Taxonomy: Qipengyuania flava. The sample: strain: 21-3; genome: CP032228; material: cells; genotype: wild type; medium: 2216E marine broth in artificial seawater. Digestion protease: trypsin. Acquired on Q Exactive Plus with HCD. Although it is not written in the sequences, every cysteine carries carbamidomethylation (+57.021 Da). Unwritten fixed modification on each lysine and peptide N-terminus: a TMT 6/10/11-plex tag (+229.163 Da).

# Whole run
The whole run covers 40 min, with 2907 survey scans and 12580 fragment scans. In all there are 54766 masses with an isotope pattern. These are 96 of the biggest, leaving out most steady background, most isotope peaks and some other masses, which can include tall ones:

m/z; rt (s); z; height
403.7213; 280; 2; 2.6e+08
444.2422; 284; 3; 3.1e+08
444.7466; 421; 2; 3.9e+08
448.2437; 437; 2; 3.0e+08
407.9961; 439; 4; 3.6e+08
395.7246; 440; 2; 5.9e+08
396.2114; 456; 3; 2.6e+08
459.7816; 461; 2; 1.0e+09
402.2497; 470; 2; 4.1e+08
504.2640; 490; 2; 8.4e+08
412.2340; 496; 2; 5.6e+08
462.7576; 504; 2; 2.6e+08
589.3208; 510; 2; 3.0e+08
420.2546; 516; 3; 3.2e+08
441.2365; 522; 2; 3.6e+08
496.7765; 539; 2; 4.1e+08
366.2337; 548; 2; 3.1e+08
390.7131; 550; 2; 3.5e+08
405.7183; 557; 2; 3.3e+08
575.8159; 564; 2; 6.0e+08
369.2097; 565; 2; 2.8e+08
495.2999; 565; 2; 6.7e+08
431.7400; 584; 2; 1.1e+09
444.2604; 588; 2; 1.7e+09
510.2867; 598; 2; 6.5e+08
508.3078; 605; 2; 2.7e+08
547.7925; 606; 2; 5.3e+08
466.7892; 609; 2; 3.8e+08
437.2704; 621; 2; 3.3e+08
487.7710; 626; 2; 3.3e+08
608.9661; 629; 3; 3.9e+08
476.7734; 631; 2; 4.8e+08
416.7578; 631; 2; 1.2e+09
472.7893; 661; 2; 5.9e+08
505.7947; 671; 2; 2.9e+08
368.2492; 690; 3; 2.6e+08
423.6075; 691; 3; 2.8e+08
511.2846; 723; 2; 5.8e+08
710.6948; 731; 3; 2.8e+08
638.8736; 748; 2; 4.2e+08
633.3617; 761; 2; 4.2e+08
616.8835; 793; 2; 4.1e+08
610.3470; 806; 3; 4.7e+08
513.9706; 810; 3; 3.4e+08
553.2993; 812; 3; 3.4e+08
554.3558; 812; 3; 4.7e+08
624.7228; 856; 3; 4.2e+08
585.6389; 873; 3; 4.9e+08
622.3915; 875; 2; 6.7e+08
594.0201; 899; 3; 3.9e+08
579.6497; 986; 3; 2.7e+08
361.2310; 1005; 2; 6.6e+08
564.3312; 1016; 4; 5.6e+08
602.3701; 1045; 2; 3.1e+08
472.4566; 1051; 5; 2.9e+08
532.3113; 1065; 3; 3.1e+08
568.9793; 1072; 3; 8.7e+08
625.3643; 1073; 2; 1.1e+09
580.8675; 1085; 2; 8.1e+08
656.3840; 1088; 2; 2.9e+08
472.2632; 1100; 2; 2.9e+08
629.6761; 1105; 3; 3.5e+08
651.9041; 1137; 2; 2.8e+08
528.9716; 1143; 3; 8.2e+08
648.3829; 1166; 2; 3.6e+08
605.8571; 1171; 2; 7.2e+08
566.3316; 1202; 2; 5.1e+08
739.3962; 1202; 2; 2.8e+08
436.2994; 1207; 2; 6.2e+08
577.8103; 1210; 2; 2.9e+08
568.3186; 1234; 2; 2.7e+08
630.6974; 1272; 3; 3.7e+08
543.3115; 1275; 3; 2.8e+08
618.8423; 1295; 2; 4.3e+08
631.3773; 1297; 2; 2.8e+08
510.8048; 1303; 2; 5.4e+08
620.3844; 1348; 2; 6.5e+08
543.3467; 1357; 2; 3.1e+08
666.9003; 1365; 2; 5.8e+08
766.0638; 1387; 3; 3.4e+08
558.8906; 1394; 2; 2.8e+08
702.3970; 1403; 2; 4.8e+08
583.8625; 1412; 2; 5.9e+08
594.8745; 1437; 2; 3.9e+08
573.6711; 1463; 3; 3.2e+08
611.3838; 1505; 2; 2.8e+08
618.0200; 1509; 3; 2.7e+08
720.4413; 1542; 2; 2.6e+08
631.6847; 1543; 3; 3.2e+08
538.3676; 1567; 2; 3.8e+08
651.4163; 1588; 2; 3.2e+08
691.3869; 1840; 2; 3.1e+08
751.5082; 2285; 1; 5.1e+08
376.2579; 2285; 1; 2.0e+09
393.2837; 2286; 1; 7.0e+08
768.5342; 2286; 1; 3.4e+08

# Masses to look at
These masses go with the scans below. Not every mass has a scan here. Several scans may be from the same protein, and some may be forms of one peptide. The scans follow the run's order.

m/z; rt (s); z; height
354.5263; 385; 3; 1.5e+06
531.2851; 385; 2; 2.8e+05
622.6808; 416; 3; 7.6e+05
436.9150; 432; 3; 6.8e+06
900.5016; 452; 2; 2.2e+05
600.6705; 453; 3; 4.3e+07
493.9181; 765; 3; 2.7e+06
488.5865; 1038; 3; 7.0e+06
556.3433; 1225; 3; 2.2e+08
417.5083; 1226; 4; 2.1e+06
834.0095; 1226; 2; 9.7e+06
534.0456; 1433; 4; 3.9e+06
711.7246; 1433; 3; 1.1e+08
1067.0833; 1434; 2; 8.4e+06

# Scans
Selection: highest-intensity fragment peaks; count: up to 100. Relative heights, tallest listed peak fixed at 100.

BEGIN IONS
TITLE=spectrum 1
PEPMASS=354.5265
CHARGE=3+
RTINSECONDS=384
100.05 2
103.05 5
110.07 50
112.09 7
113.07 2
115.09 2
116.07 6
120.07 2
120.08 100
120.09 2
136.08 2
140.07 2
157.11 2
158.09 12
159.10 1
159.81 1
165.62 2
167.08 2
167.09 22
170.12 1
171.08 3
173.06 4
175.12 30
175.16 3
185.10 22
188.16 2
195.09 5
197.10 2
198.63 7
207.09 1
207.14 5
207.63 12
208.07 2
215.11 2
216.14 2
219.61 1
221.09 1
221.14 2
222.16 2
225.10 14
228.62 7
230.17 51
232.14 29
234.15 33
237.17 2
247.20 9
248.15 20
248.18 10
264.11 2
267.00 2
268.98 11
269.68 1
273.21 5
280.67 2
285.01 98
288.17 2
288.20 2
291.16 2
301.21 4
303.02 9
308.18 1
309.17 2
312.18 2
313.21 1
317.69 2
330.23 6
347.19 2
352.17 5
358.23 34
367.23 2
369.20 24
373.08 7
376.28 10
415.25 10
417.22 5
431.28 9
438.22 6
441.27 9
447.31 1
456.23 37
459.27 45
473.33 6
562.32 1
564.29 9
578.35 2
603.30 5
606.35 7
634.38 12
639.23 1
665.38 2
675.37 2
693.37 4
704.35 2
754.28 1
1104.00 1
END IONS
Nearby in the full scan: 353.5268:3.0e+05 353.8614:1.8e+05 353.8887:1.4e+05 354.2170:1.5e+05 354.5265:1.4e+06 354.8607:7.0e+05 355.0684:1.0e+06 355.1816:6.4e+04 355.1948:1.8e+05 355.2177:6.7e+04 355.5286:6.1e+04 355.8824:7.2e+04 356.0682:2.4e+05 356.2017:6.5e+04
Fragment assignments: 175.12 [y(1) +R] | 232.14 [y(2) +G] | 369.20 [y(3) +H] | 185.10 [y(3)²⁺] | 456.23 [y(4) +S] | 228.62 [y(4)²⁺] | 603.30 [y(5) +F] | 704.35 [y(6) +T] | 358.23 [b(1) +Q] | 459.27 [b(2) +T] | 606.35 [b(3) +F] | 693.37 [b(4) +S] | 157.11 [y(1)-H2O] | 158.09 [y(1)-NH3] | 215.11 [y(2)-NH3] | 352.17 [y(3)-NH3] | 438.22 [y(4)-H2O] | 219.61 [y(4)-H2O²⁺] | 441.27 [b(2)-H2O] | 675.37 [b(4)-H2O] | 330.23 [a(1)] | 431.28 [a(2)] | 578.35 [a(3)] | 665.38 [a(4)] | 167.09 [internal-HG-CO] | 195.09 [internal-HG] | 197.10 [internal-SH-CO] | 207.09 [internal-SH-H2O] | 225.10 [internal-SH] | 110.07 [H immonium] | 112.09 [R-NH3 immonium] | 120.08 [F immonium] | 230.17 [cleaved tag]
Candidate: QTFSHGR, probability 99%

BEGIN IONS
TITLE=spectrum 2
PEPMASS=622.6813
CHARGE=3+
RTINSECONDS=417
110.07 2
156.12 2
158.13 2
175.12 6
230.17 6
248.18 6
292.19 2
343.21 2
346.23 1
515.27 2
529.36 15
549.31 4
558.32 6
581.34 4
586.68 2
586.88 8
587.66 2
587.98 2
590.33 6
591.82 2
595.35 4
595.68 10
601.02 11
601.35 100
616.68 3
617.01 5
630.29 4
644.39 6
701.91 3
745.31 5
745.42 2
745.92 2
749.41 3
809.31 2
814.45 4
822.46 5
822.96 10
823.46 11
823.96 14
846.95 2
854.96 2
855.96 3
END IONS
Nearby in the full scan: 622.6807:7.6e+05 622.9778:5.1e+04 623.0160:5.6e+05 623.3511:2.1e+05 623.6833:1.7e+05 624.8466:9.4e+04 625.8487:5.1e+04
Fragment assignments: 175.12 [y(1) +R] | 343.21 [y(3) +PA] | 529.36 [y(5)²⁺ +KK] | 586.88 [y(6)²⁺ +D] | 644.39 [y(7)²⁺ +D] | 701.91 [y(8)²⁺ +D] | 745.42 [y(9)²⁺ +S] | 809.31 [b(5)] | 630.29 [b(4)-CH4SO] | 601.35 [precursor-CH4SO³⁺] | 616.68 [precursor-H2O³⁺] | 617.01 [precursor-NH3³⁺] | 230.17 [cleaved tag]
Candidate: M(ox)SDDDKKPAR, probability 99%

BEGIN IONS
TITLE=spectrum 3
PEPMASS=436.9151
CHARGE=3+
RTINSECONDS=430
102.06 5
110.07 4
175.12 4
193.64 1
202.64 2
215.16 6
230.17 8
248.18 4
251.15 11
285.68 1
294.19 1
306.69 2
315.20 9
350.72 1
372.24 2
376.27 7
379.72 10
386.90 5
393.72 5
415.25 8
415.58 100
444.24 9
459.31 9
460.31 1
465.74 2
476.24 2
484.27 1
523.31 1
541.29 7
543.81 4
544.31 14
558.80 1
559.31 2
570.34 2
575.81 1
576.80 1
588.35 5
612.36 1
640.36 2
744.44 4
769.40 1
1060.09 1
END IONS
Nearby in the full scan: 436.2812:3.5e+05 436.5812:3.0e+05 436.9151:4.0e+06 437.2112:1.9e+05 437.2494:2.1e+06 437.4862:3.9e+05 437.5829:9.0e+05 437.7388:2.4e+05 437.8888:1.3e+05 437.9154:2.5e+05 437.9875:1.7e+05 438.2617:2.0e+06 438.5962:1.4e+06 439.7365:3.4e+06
Fragment assignments: 376.27 [y(1) +K] | 523.31 [y(2) +M(ox)] | 193.64 [b(1)²⁺ +R] | 251.15 [b(2)²⁺ +D] | 393.72 [b(5)²⁺ +GVE] | 459.31 [y(2)-CH4SO] | 588.35 [y(3)-CH4SO] | 744.44 [y(5)-CH4SO] | 484.27 [b(2)-NH3] | 541.29 [b(3)-NH3] | 640.36 [b(4)-NH3] | 769.40 [b(5)-NH3] | 415.58 [precursor-CH4SO³⁺] | 102.06 [E immonium] | 230.17 [cleaved tag]
Candidate: RDGVEM(ox)K, probability 60%; else something else, probability 40%

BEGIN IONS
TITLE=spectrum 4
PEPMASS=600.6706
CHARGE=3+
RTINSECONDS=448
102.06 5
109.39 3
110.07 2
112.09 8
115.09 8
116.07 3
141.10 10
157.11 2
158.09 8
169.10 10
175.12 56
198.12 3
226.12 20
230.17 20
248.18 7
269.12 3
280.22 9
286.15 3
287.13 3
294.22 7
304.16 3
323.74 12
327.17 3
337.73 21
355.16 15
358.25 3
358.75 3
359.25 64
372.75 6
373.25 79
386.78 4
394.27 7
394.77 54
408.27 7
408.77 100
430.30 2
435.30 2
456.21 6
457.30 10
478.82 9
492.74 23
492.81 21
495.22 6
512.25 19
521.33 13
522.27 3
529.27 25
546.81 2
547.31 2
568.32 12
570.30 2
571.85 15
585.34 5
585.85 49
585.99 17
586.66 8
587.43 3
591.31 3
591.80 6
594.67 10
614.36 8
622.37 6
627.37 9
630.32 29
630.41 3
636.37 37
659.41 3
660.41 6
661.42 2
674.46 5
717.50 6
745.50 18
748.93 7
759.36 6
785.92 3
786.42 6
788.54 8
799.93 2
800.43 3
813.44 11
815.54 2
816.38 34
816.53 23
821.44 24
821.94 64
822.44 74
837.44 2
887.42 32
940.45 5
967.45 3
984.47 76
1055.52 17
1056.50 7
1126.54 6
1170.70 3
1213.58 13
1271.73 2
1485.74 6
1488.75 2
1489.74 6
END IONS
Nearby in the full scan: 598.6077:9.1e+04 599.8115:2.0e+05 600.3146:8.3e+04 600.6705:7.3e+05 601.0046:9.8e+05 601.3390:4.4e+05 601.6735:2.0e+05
Fragment assignments: 175.12 [y(1) +R] | 304.16 [y(2) +E] | 529.27 [y(4) +PQ] | 630.32 [y(5) +T] | 759.36 [y(6) +E] | 816.38 [y(7) +G] | 887.42 [y(8) +A] | 984.47 [y(9) +P] | 492.74 [y(9)²⁺] | 1055.52 [y(10) +A] | 1126.54 [y(11) +A] | 1213.58 [y(12) +S] | 587.43 [b(1) +K] | 294.22 [b(1)²⁺] | 674.46 [b(2) +S] | 337.73 [b(2)²⁺] | 745.50 [b(3) +A] | 373.25 [b(3)²⁺] | 816.53 [b(4) +A] | 408.77 [b(4)²⁺] | 457.30 [b(5)²⁺ +P] | 492.81 [b(6)²⁺ +A] | 521.33 [b(7)²⁺ +G] | 1170.70 [b(8) +E] | 585.85 [b(8)²⁺] | 1271.73 [b(9) +T] | 636.37 [b(9)²⁺] | 748.93 [b(11)²⁺ +PQ] | 813.44 [b(12)²⁺ +E] | 157.11 [y(1)-H2O] | 158.09 [y(1)-NH3] | 286.15 [y(2)-H2O] | 287.13 [y(2)-NH3] | 512.25 [y(4)-NH3] | 967.45 [y(9)-NH3] | 627.37 [b(9)-H2O²⁺] | 717.50 [a(3)] | 788.54 [a(4)] | 594.67 [precursor-H2O³⁺] | 141.10 [internal-AP-CO] | 169.10 [internal-AP] | 198.12 [internal-PQ-CO] | 226.12 [internal-PQ] | 327.17 [internal-TPQ] | 355.16 [internal-PQE] | 456.21 [internal-ETPQ] | 102.06 [E immonium] | 112.09 [R-NH3 immonium] | 230.17 [cleaved tag]
Candidate: KSAAPAGETPQER, probability 99%

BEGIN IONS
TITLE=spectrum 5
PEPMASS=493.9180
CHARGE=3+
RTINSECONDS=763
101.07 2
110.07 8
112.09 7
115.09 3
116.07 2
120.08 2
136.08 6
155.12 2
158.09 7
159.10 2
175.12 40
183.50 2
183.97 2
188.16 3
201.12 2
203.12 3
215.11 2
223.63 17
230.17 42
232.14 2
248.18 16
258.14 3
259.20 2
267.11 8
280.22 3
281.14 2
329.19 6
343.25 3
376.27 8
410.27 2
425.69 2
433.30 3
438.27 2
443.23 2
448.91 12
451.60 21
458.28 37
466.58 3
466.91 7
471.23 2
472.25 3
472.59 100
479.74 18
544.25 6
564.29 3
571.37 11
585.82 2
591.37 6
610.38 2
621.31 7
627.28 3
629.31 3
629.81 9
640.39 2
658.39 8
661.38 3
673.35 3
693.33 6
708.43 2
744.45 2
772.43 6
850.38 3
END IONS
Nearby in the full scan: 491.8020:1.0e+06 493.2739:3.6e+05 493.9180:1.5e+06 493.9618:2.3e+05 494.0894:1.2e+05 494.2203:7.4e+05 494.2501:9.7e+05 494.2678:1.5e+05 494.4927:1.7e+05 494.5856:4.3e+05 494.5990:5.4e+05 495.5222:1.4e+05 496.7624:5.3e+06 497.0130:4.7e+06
Fragment assignments: 175.12 [y(1) +R] | 223.63 [y(3)²⁺ +RD] | 281.14 [y(4)²⁺ +D] | 343.25 [b(1) +L] | 458.28 [b(2) +D] | 571.37 [b(3) +L] | 658.39 [b(4) +S] | 772.43 [b(5) +N] | 158.09 [y(1)-NH3] | 215.11 [y(3)-NH3²⁺] | 544.25 [y(4)-NH3] | 640.39 [b(4)-H2O] | 472.59 [precursor-CH4SO³⁺] | 112.09 [R-NH3 immonium] | 230.17 [cleaved tag]
Candidate: LDLSNM(ox)DRDR, probability 99%

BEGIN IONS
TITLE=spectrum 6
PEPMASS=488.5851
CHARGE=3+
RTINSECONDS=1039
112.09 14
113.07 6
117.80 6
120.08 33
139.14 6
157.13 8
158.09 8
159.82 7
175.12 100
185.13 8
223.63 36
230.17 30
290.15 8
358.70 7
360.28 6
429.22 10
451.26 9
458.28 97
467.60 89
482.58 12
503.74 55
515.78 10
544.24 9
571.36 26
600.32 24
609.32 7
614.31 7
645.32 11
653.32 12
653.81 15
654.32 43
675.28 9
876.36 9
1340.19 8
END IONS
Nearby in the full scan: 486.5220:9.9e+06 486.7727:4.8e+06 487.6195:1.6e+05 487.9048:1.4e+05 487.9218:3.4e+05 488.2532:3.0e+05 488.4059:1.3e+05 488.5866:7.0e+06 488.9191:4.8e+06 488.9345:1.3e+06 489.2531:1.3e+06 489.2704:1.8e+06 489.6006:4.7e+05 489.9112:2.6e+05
Against scan 5, this peptide measures about 16.00 Da lighter. Shared peaks include that scan's b(2), b(3), y(1) and y(3)²⁺.
Fragment assignments: 175.12 [y(1) +R] | 290.15 [y(2) +D] | 223.63 [y(3)²⁺ +R] | 503.74 [y(8)²⁺] | 458.28 [b(2) +LD] | 571.36 [b(3) +L] | 645.32 [b(9)²⁺] | 158.09 [y(1)-NH3] | 429.22 [y(3)-NH3] | 544.24 [y(4)-NH3] | 675.28 [y(5)-NH3] | 876.36 [y(7)-NH3] | 482.58 [precursor-H2O³⁺] | 112.09 [R-NH3 immonium] | 230.17 [cleaved tag]
Candidate: LDLSNMDRDR, probability 98%

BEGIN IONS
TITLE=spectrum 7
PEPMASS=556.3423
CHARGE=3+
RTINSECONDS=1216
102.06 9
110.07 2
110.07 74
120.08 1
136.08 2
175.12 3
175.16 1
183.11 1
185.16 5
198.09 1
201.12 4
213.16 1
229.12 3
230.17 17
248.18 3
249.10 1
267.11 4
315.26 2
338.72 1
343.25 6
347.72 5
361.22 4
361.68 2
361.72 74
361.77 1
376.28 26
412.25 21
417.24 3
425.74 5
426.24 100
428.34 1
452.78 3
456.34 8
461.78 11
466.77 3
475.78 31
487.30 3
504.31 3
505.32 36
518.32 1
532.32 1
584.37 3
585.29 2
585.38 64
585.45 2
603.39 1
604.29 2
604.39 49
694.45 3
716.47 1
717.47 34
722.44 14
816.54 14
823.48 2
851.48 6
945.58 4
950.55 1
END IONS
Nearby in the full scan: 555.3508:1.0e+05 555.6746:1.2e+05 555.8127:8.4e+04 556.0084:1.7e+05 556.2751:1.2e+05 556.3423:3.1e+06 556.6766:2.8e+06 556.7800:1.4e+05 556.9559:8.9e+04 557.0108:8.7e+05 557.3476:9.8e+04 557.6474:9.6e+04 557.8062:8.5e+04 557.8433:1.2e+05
Fragment assignments: 376.28 [y(1) +K] | 505.32 [y(2) +E] | 604.39 [y(3) +V] | 717.47 [y(4) +I] | 816.54 [y(5) +V] | 945.58 [y(6) +E] | 343.25 [b(1) +L] | 456.34 [b(2) +L] | 585.38 [b(3) +E] | 722.44 [b(4) +H] | 361.72 [b(4)²⁺] | 851.48 [b(5) +E] | 426.24 [b(5)²⁺] | 950.55 [b(6) +V] | 475.78 [b(6)²⁺] | 532.32 [b(7)²⁺ +I] | 487.30 [y(2)-H2O] | 417.24 [b(5)-H2O²⁺] | 466.77 [b(6)-H2O²⁺] | 315.26 [a(1)] | 428.34 [a(2)] | 823.48 [a(5)] | 185.16 [internal-VI-CO] | 201.12 [internal-EV-CO] | 213.16 [internal-VI] | 229.12 [internal-EV] | 249.10 [internal-EH-H2O] | 267.11 [internal-EH] | 102.06 [E immonium] | 110.07 [H immonium] | 230.17 [cleaved tag]
Candidate: LLEHEVIVEK, probability 99%

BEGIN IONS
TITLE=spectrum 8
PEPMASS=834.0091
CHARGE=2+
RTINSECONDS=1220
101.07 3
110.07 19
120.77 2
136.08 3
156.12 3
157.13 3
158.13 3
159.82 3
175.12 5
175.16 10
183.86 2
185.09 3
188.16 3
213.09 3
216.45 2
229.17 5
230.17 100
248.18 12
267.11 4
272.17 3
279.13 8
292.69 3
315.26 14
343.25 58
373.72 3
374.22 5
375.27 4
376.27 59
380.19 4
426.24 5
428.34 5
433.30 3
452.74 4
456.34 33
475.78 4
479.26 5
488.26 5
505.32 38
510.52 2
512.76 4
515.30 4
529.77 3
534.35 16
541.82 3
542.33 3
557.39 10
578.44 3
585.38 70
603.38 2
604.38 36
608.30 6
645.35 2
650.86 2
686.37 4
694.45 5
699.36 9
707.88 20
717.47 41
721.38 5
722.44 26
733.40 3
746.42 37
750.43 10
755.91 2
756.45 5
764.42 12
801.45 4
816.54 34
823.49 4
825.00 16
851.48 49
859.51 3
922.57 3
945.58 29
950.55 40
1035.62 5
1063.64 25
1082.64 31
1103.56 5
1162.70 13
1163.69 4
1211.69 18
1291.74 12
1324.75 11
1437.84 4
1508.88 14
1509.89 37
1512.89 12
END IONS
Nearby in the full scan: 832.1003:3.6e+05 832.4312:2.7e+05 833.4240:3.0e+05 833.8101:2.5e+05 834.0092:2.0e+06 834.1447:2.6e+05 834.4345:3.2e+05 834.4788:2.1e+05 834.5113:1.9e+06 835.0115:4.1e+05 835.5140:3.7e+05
The same neutral mass as scan 7, at another charge and at about the same time. The peaks in common include that scan's b(6), b(6)²⁺, y(1), y(2), y(3), y(4), y(5) and y(6).
Fragment assignments: 376.27 [y(1) +K] | 505.32 [y(2) +E] | 604.38 [y(3) +V] | 717.47 [y(4) +I] | 816.54 [y(5) +V] | 945.58 [y(6) +E] | 1082.64 [y(7) +H] | 541.82 [y(7)²⁺] | 1211.69 [y(8) +E] | 1324.75 [y(9) +L] | 343.25 [b(1) +L] | 456.34 [b(2) +L] | 585.38 [b(3) +E] | 722.44 [b(4) +H] | 851.48 [b(5) +E] | 426.24 [b(5)²⁺] | 950.55 [b(6) +V] | 475.78 [b(6)²⁺] | 1063.64 [b(7) +I] | 1162.70 [b(8) +V] | 1291.74 [b(9) +E] | 315.26 [a(1)] | 428.34 [a(2)] | 557.39 [a(3)] | 694.45 [a(4)] | 823.49 [a(5)] | 825.00 [precursor-H2O²⁺] | 267.11 [internal-EH] | 380.19 [internal-LEH] | 479.26 [internal-HEVI] | 110.07 [H immonium] | 230.17 [cleaved tag]
Candidate: LLEHEVIVEK, probability 99%

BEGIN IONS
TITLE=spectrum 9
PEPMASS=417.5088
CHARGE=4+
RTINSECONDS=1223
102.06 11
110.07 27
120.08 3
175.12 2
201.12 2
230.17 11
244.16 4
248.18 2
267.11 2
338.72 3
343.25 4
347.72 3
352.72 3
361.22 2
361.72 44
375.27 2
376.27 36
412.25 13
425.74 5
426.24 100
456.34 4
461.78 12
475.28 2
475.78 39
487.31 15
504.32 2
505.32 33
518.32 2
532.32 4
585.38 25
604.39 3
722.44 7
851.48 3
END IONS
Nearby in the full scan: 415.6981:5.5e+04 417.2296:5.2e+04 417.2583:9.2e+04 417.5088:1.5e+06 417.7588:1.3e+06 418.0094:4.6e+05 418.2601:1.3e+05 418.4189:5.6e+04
The same neutral mass as scan 7, in a different charge state and at about the same time. Recurring here: scan 7's b(4)²⁺, b(5), b(5)²⁺, b(6)²⁺, b(7)²⁺, y(1), y(2) and y(3).
Fragment assignments: 376.27 [y(1) +K] | 505.32 [y(2) +E] | 604.39 [y(3) +V] | 343.25 [b(1) +L] | 456.34 [b(2) +L] | 585.38 [b(3) +E] | 722.44 [b(4) +H] | 361.72 [b(4)²⁺] | 851.48 [b(5) +E] | 426.24 [b(5)²⁺] | 475.78 [b(6)²⁺ +V] | 532.32 [b(7)²⁺ +I] | 487.31 [y(2)-H2O] | 244.16 [y(2)-H2O²⁺] | 352.72 [b(4)-H2O²⁺] | 267.11 [internal-EH] | 102.06 [E immonium] | 110.07 [H immonium] | 230.17 [cleaved tag]
Candidate: LLEHEVIVEK, probability 99%

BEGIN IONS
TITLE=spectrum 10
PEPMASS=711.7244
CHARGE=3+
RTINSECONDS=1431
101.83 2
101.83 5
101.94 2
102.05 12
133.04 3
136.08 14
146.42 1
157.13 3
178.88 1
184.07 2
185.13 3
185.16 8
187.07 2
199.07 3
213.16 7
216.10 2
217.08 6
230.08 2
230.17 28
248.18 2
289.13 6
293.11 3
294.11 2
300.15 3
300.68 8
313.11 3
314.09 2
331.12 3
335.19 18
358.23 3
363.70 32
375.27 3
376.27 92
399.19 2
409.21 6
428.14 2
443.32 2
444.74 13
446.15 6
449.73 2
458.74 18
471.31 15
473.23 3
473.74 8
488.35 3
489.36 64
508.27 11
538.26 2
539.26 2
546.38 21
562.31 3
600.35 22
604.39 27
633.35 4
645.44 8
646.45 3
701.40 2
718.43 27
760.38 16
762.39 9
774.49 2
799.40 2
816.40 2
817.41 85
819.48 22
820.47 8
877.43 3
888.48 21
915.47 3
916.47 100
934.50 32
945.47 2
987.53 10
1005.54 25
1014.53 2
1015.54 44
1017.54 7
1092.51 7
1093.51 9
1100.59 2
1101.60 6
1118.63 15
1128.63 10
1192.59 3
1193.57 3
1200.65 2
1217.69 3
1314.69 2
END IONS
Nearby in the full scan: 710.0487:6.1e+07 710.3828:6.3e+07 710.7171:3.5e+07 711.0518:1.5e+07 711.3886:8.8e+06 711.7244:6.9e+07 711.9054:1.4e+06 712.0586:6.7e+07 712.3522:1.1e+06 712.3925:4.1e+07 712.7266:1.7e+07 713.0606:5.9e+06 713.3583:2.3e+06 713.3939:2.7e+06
Fragment assignments: 376.27 [y(1) +K] | 489.36 [y(2) +I] | 604.39 [y(3) +D] | 718.43 [y(4) +N] | 934.50 [y(6) +DT] | 1005.54 [y(7) +A] | 1118.63 [y(8) +L] | 1217.69 [y(9) +V] | 358.23 [b(2) +AG] | 471.31 [b(3) +L] | 600.35 [b(4) +E] | 760.38 [b(5) +C] | 817.41 [b(6) +G] | 916.47 [b(7) +V] | 1015.54 [b(8) +V] | 1128.63 [b(9) +L] | 1314.69 [b(11) +AD] | 701.40 [y(4)-NH3] | 987.53 [y(7)-H2O] | 1101.60 [y(8)-NH3] | 799.40 [b(6)-H2O] | 443.32 [a(3)] | 888.48 [a(7)] | 157.13 [internal-LA-CO] | 185.13 [internal-LA] | 185.16 [internal-VL-CO] | 187.07 [internal-AD] | 199.07 [internal-DT-H2O] | 213.16 [internal-VL] | 216.10 [internal-TN] | 217.08 [internal-DT] | 230.08 [internal-ND] | 300.15 [internal-GLE] | 313.11 [internal-DTN-H2O] | 331.12 [internal-DTN] | 446.15 [internal-DTND] | 102.05 [E immonium] | 133.04 [C(cam) immonium] | 230.17 [cleaved tag]
Candidate: AGLECGVVLADTNDIK, probability 99%

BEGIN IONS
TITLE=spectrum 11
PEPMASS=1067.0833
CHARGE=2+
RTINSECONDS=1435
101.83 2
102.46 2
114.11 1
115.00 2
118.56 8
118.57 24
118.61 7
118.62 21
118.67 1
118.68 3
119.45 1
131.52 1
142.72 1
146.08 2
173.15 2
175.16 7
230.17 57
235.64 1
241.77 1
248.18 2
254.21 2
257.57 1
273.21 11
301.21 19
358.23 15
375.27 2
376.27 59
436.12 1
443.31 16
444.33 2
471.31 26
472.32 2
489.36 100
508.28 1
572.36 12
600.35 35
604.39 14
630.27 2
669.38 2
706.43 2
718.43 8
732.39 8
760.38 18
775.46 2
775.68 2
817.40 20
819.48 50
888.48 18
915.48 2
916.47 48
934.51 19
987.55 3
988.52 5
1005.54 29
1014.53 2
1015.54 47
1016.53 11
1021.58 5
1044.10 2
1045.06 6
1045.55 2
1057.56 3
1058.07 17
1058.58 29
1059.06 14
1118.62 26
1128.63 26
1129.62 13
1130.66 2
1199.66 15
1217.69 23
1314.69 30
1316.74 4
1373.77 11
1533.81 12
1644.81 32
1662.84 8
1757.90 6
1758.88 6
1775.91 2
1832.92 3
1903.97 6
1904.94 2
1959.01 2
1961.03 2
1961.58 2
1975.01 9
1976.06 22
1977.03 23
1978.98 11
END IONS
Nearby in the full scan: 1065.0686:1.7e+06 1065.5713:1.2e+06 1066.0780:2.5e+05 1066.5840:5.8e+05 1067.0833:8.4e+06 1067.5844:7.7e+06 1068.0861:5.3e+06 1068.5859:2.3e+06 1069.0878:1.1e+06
Same neutral mass as scan 10, at another charge and at about the same time. Shared peaks include scan 10's y(1), y(2), y(3), y(4), y(6), y(7), y(8) and y(9).
Fragment assignments: 376.27 [y(1) +K] | 489.36 [y(2) +I] | 604.39 [y(3) +D] | 718.43 [y(4) +N] | 819.48 [y(5) +T] | 934.51 [y(6) +D] | 1005.54 [y(7) +A] | 1118.62 [y(8) +L] | 1217.69 [y(9) +V] | 1373.77 [y(11) +GV] | 1533.81 [y(12) +C] | 1662.84 [y(13) +E] | 888.48 [y(14)²⁺ +L] | 301.21 [b(1) +A] | 358.23 [b(2) +G] | 471.31 [b(3) +L] | 600.35 [b(4) +E] | 760.38 [b(5) +C] | 817.40 [b(6) +G] | 916.47 [b(7) +V] | 1015.54 [b(8) +V] | 1128.63 [b(9) +L] | 1199.66 [b(10) +A] | 1314.69 [b(11) +D] | 1644.81 [b(14) +TND] | 1757.90 [b(15) +I] | 988.52 [y(7)-NH3] | 273.21 [a(1)] | 443.31 [a(3)] | 572.36 [a(4)] | 732.39 [a(5)] | 987.55 [a(8)] | 1058.07 [precursor-H2O²⁺] | 1058.58 [precursor-NH3²⁺] | 230.17 [cleaved tag]
Candidate: AGLECGVVLADTNDIK, probability 99%

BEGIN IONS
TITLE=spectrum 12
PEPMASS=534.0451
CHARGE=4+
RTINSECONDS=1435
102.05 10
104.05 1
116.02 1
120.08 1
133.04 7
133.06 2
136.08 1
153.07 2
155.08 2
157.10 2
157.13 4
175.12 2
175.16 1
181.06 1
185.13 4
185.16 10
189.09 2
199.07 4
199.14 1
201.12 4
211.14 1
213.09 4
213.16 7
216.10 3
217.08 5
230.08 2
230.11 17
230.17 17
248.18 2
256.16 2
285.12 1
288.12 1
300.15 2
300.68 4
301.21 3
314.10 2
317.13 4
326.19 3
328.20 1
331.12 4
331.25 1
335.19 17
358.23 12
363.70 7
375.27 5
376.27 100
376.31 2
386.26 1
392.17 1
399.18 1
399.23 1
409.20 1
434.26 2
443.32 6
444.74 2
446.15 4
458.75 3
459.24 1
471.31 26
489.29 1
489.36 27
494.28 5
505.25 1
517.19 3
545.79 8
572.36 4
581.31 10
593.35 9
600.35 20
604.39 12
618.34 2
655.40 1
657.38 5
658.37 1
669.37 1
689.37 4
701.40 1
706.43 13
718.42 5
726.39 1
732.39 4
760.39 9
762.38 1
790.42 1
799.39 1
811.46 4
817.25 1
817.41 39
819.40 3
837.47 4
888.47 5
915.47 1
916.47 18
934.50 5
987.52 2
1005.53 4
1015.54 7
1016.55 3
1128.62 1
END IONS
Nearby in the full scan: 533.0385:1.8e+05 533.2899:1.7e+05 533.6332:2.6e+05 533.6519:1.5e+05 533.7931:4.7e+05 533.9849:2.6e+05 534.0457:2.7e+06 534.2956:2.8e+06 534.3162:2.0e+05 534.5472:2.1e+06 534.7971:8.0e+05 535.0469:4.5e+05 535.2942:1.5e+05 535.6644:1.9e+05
The same neutral mass as scan 10, in a different charge state and at about the same time. The peaks in common include that scan's b(8), b(9), y(1), y(2), y(3), y(4), y(6) and y(7).
Fragment assignments: 376.27 [y(1) +K] | 489.36 [y(2) +I] | 604.39 [y(3) +D] | 718.42 [y(4) +N] | 934.50 [y(6) +DT] | 1005.53 [y(7) +A] | 888.47 [y(14)²⁺] | 301.21 [b(1) +A] | 358.23 [b(2) +G] | 471.31 [b(3) +L] | 600.35 [b(4) +E] | 760.39 [b(5) +C] | 817.41 [b(6) +G] | 916.47 [b(7) +V] | 1015.54 [b(8) +V] | 1128.62 [b(9) +L] | 701.40 [y(4)-NH3] | 458.75 [y(6)-H2O²⁺] | 459.24 [y(6)-NH3²⁺] | 987.52 [y(7)-H2O] | 799.39 [b(6)-H2O] | 443.32 [a(3)] | 572.36 [a(4)] | 732.39 [a(5)] | 157.10 [internal-GV] | 157.13 [internal-LA-CO] | 185.13 [internal-LA] | 185.16 [internal-VL-CO] | 189.09 [internal-DT-CO] | 199.07 [internal-DT-H2O] | 199.14 [internal-VV] | 213.16 [internal-VL] | 216.10 [internal-TN] | 217.08 [internal-DT] | 230.08 [internal-ND] | 256.16 [internal-GVV] | 288.12 [internal-ADT] | 300.15 [internal-GLE] | 317.13 [internal-CGV] | 331.12 [internal-DTN] | 446.15 [internal-DTND] | 102.05 [E immonium] | 133.04 [C(cam) immonium] | 230.17 [cleaved tag]
Candidate: AGLECGVVLADTNDIK, probability 99%

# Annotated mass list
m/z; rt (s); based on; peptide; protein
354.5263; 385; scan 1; QTFSHGR; infB
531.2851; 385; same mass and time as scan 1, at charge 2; QTFSHGR; infB
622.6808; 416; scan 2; M(ox)SDDDKKPAR; infB
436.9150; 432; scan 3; RDGVEM(ox)K (uncertain); infB, if the peptide is right
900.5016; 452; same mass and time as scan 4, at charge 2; KSAAPAGETPQER; infB
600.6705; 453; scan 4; KSAAPAGETPQER; infB
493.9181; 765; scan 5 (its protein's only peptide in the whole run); LDLSNM(ox)DRDR; DUF4230 domain-containing protein (A0A3T1CGG9) (rests on one peptide)
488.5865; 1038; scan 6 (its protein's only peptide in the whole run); LDLSNMDRDR; DUF4230 domain-containing protein (A0A3T1CGG9) (rests on one peptide)
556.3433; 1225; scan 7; LLEHEVIVEK; infB
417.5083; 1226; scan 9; LLEHEVIVEK; infB
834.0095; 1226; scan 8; LLEHEVIVEK; infB
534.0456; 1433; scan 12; AGLECGVVLADTNDIK; infB
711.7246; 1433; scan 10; AGLECGVVLADTNDIK; infB
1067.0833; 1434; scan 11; AGLECGVVLADTNDIK; infB

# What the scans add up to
- Scans 1, 2, 4, 7, 8, 9, 10, 11 and 12: 5 peptides of Translation initiation factor IF-2 (infB, A0A5P6NE45, Qipengyuania flava). These scans cover residues 1-10, 25-31, 81-93, 472-481 and 813-828 of its 845 residues. Scan 3 may belong here too.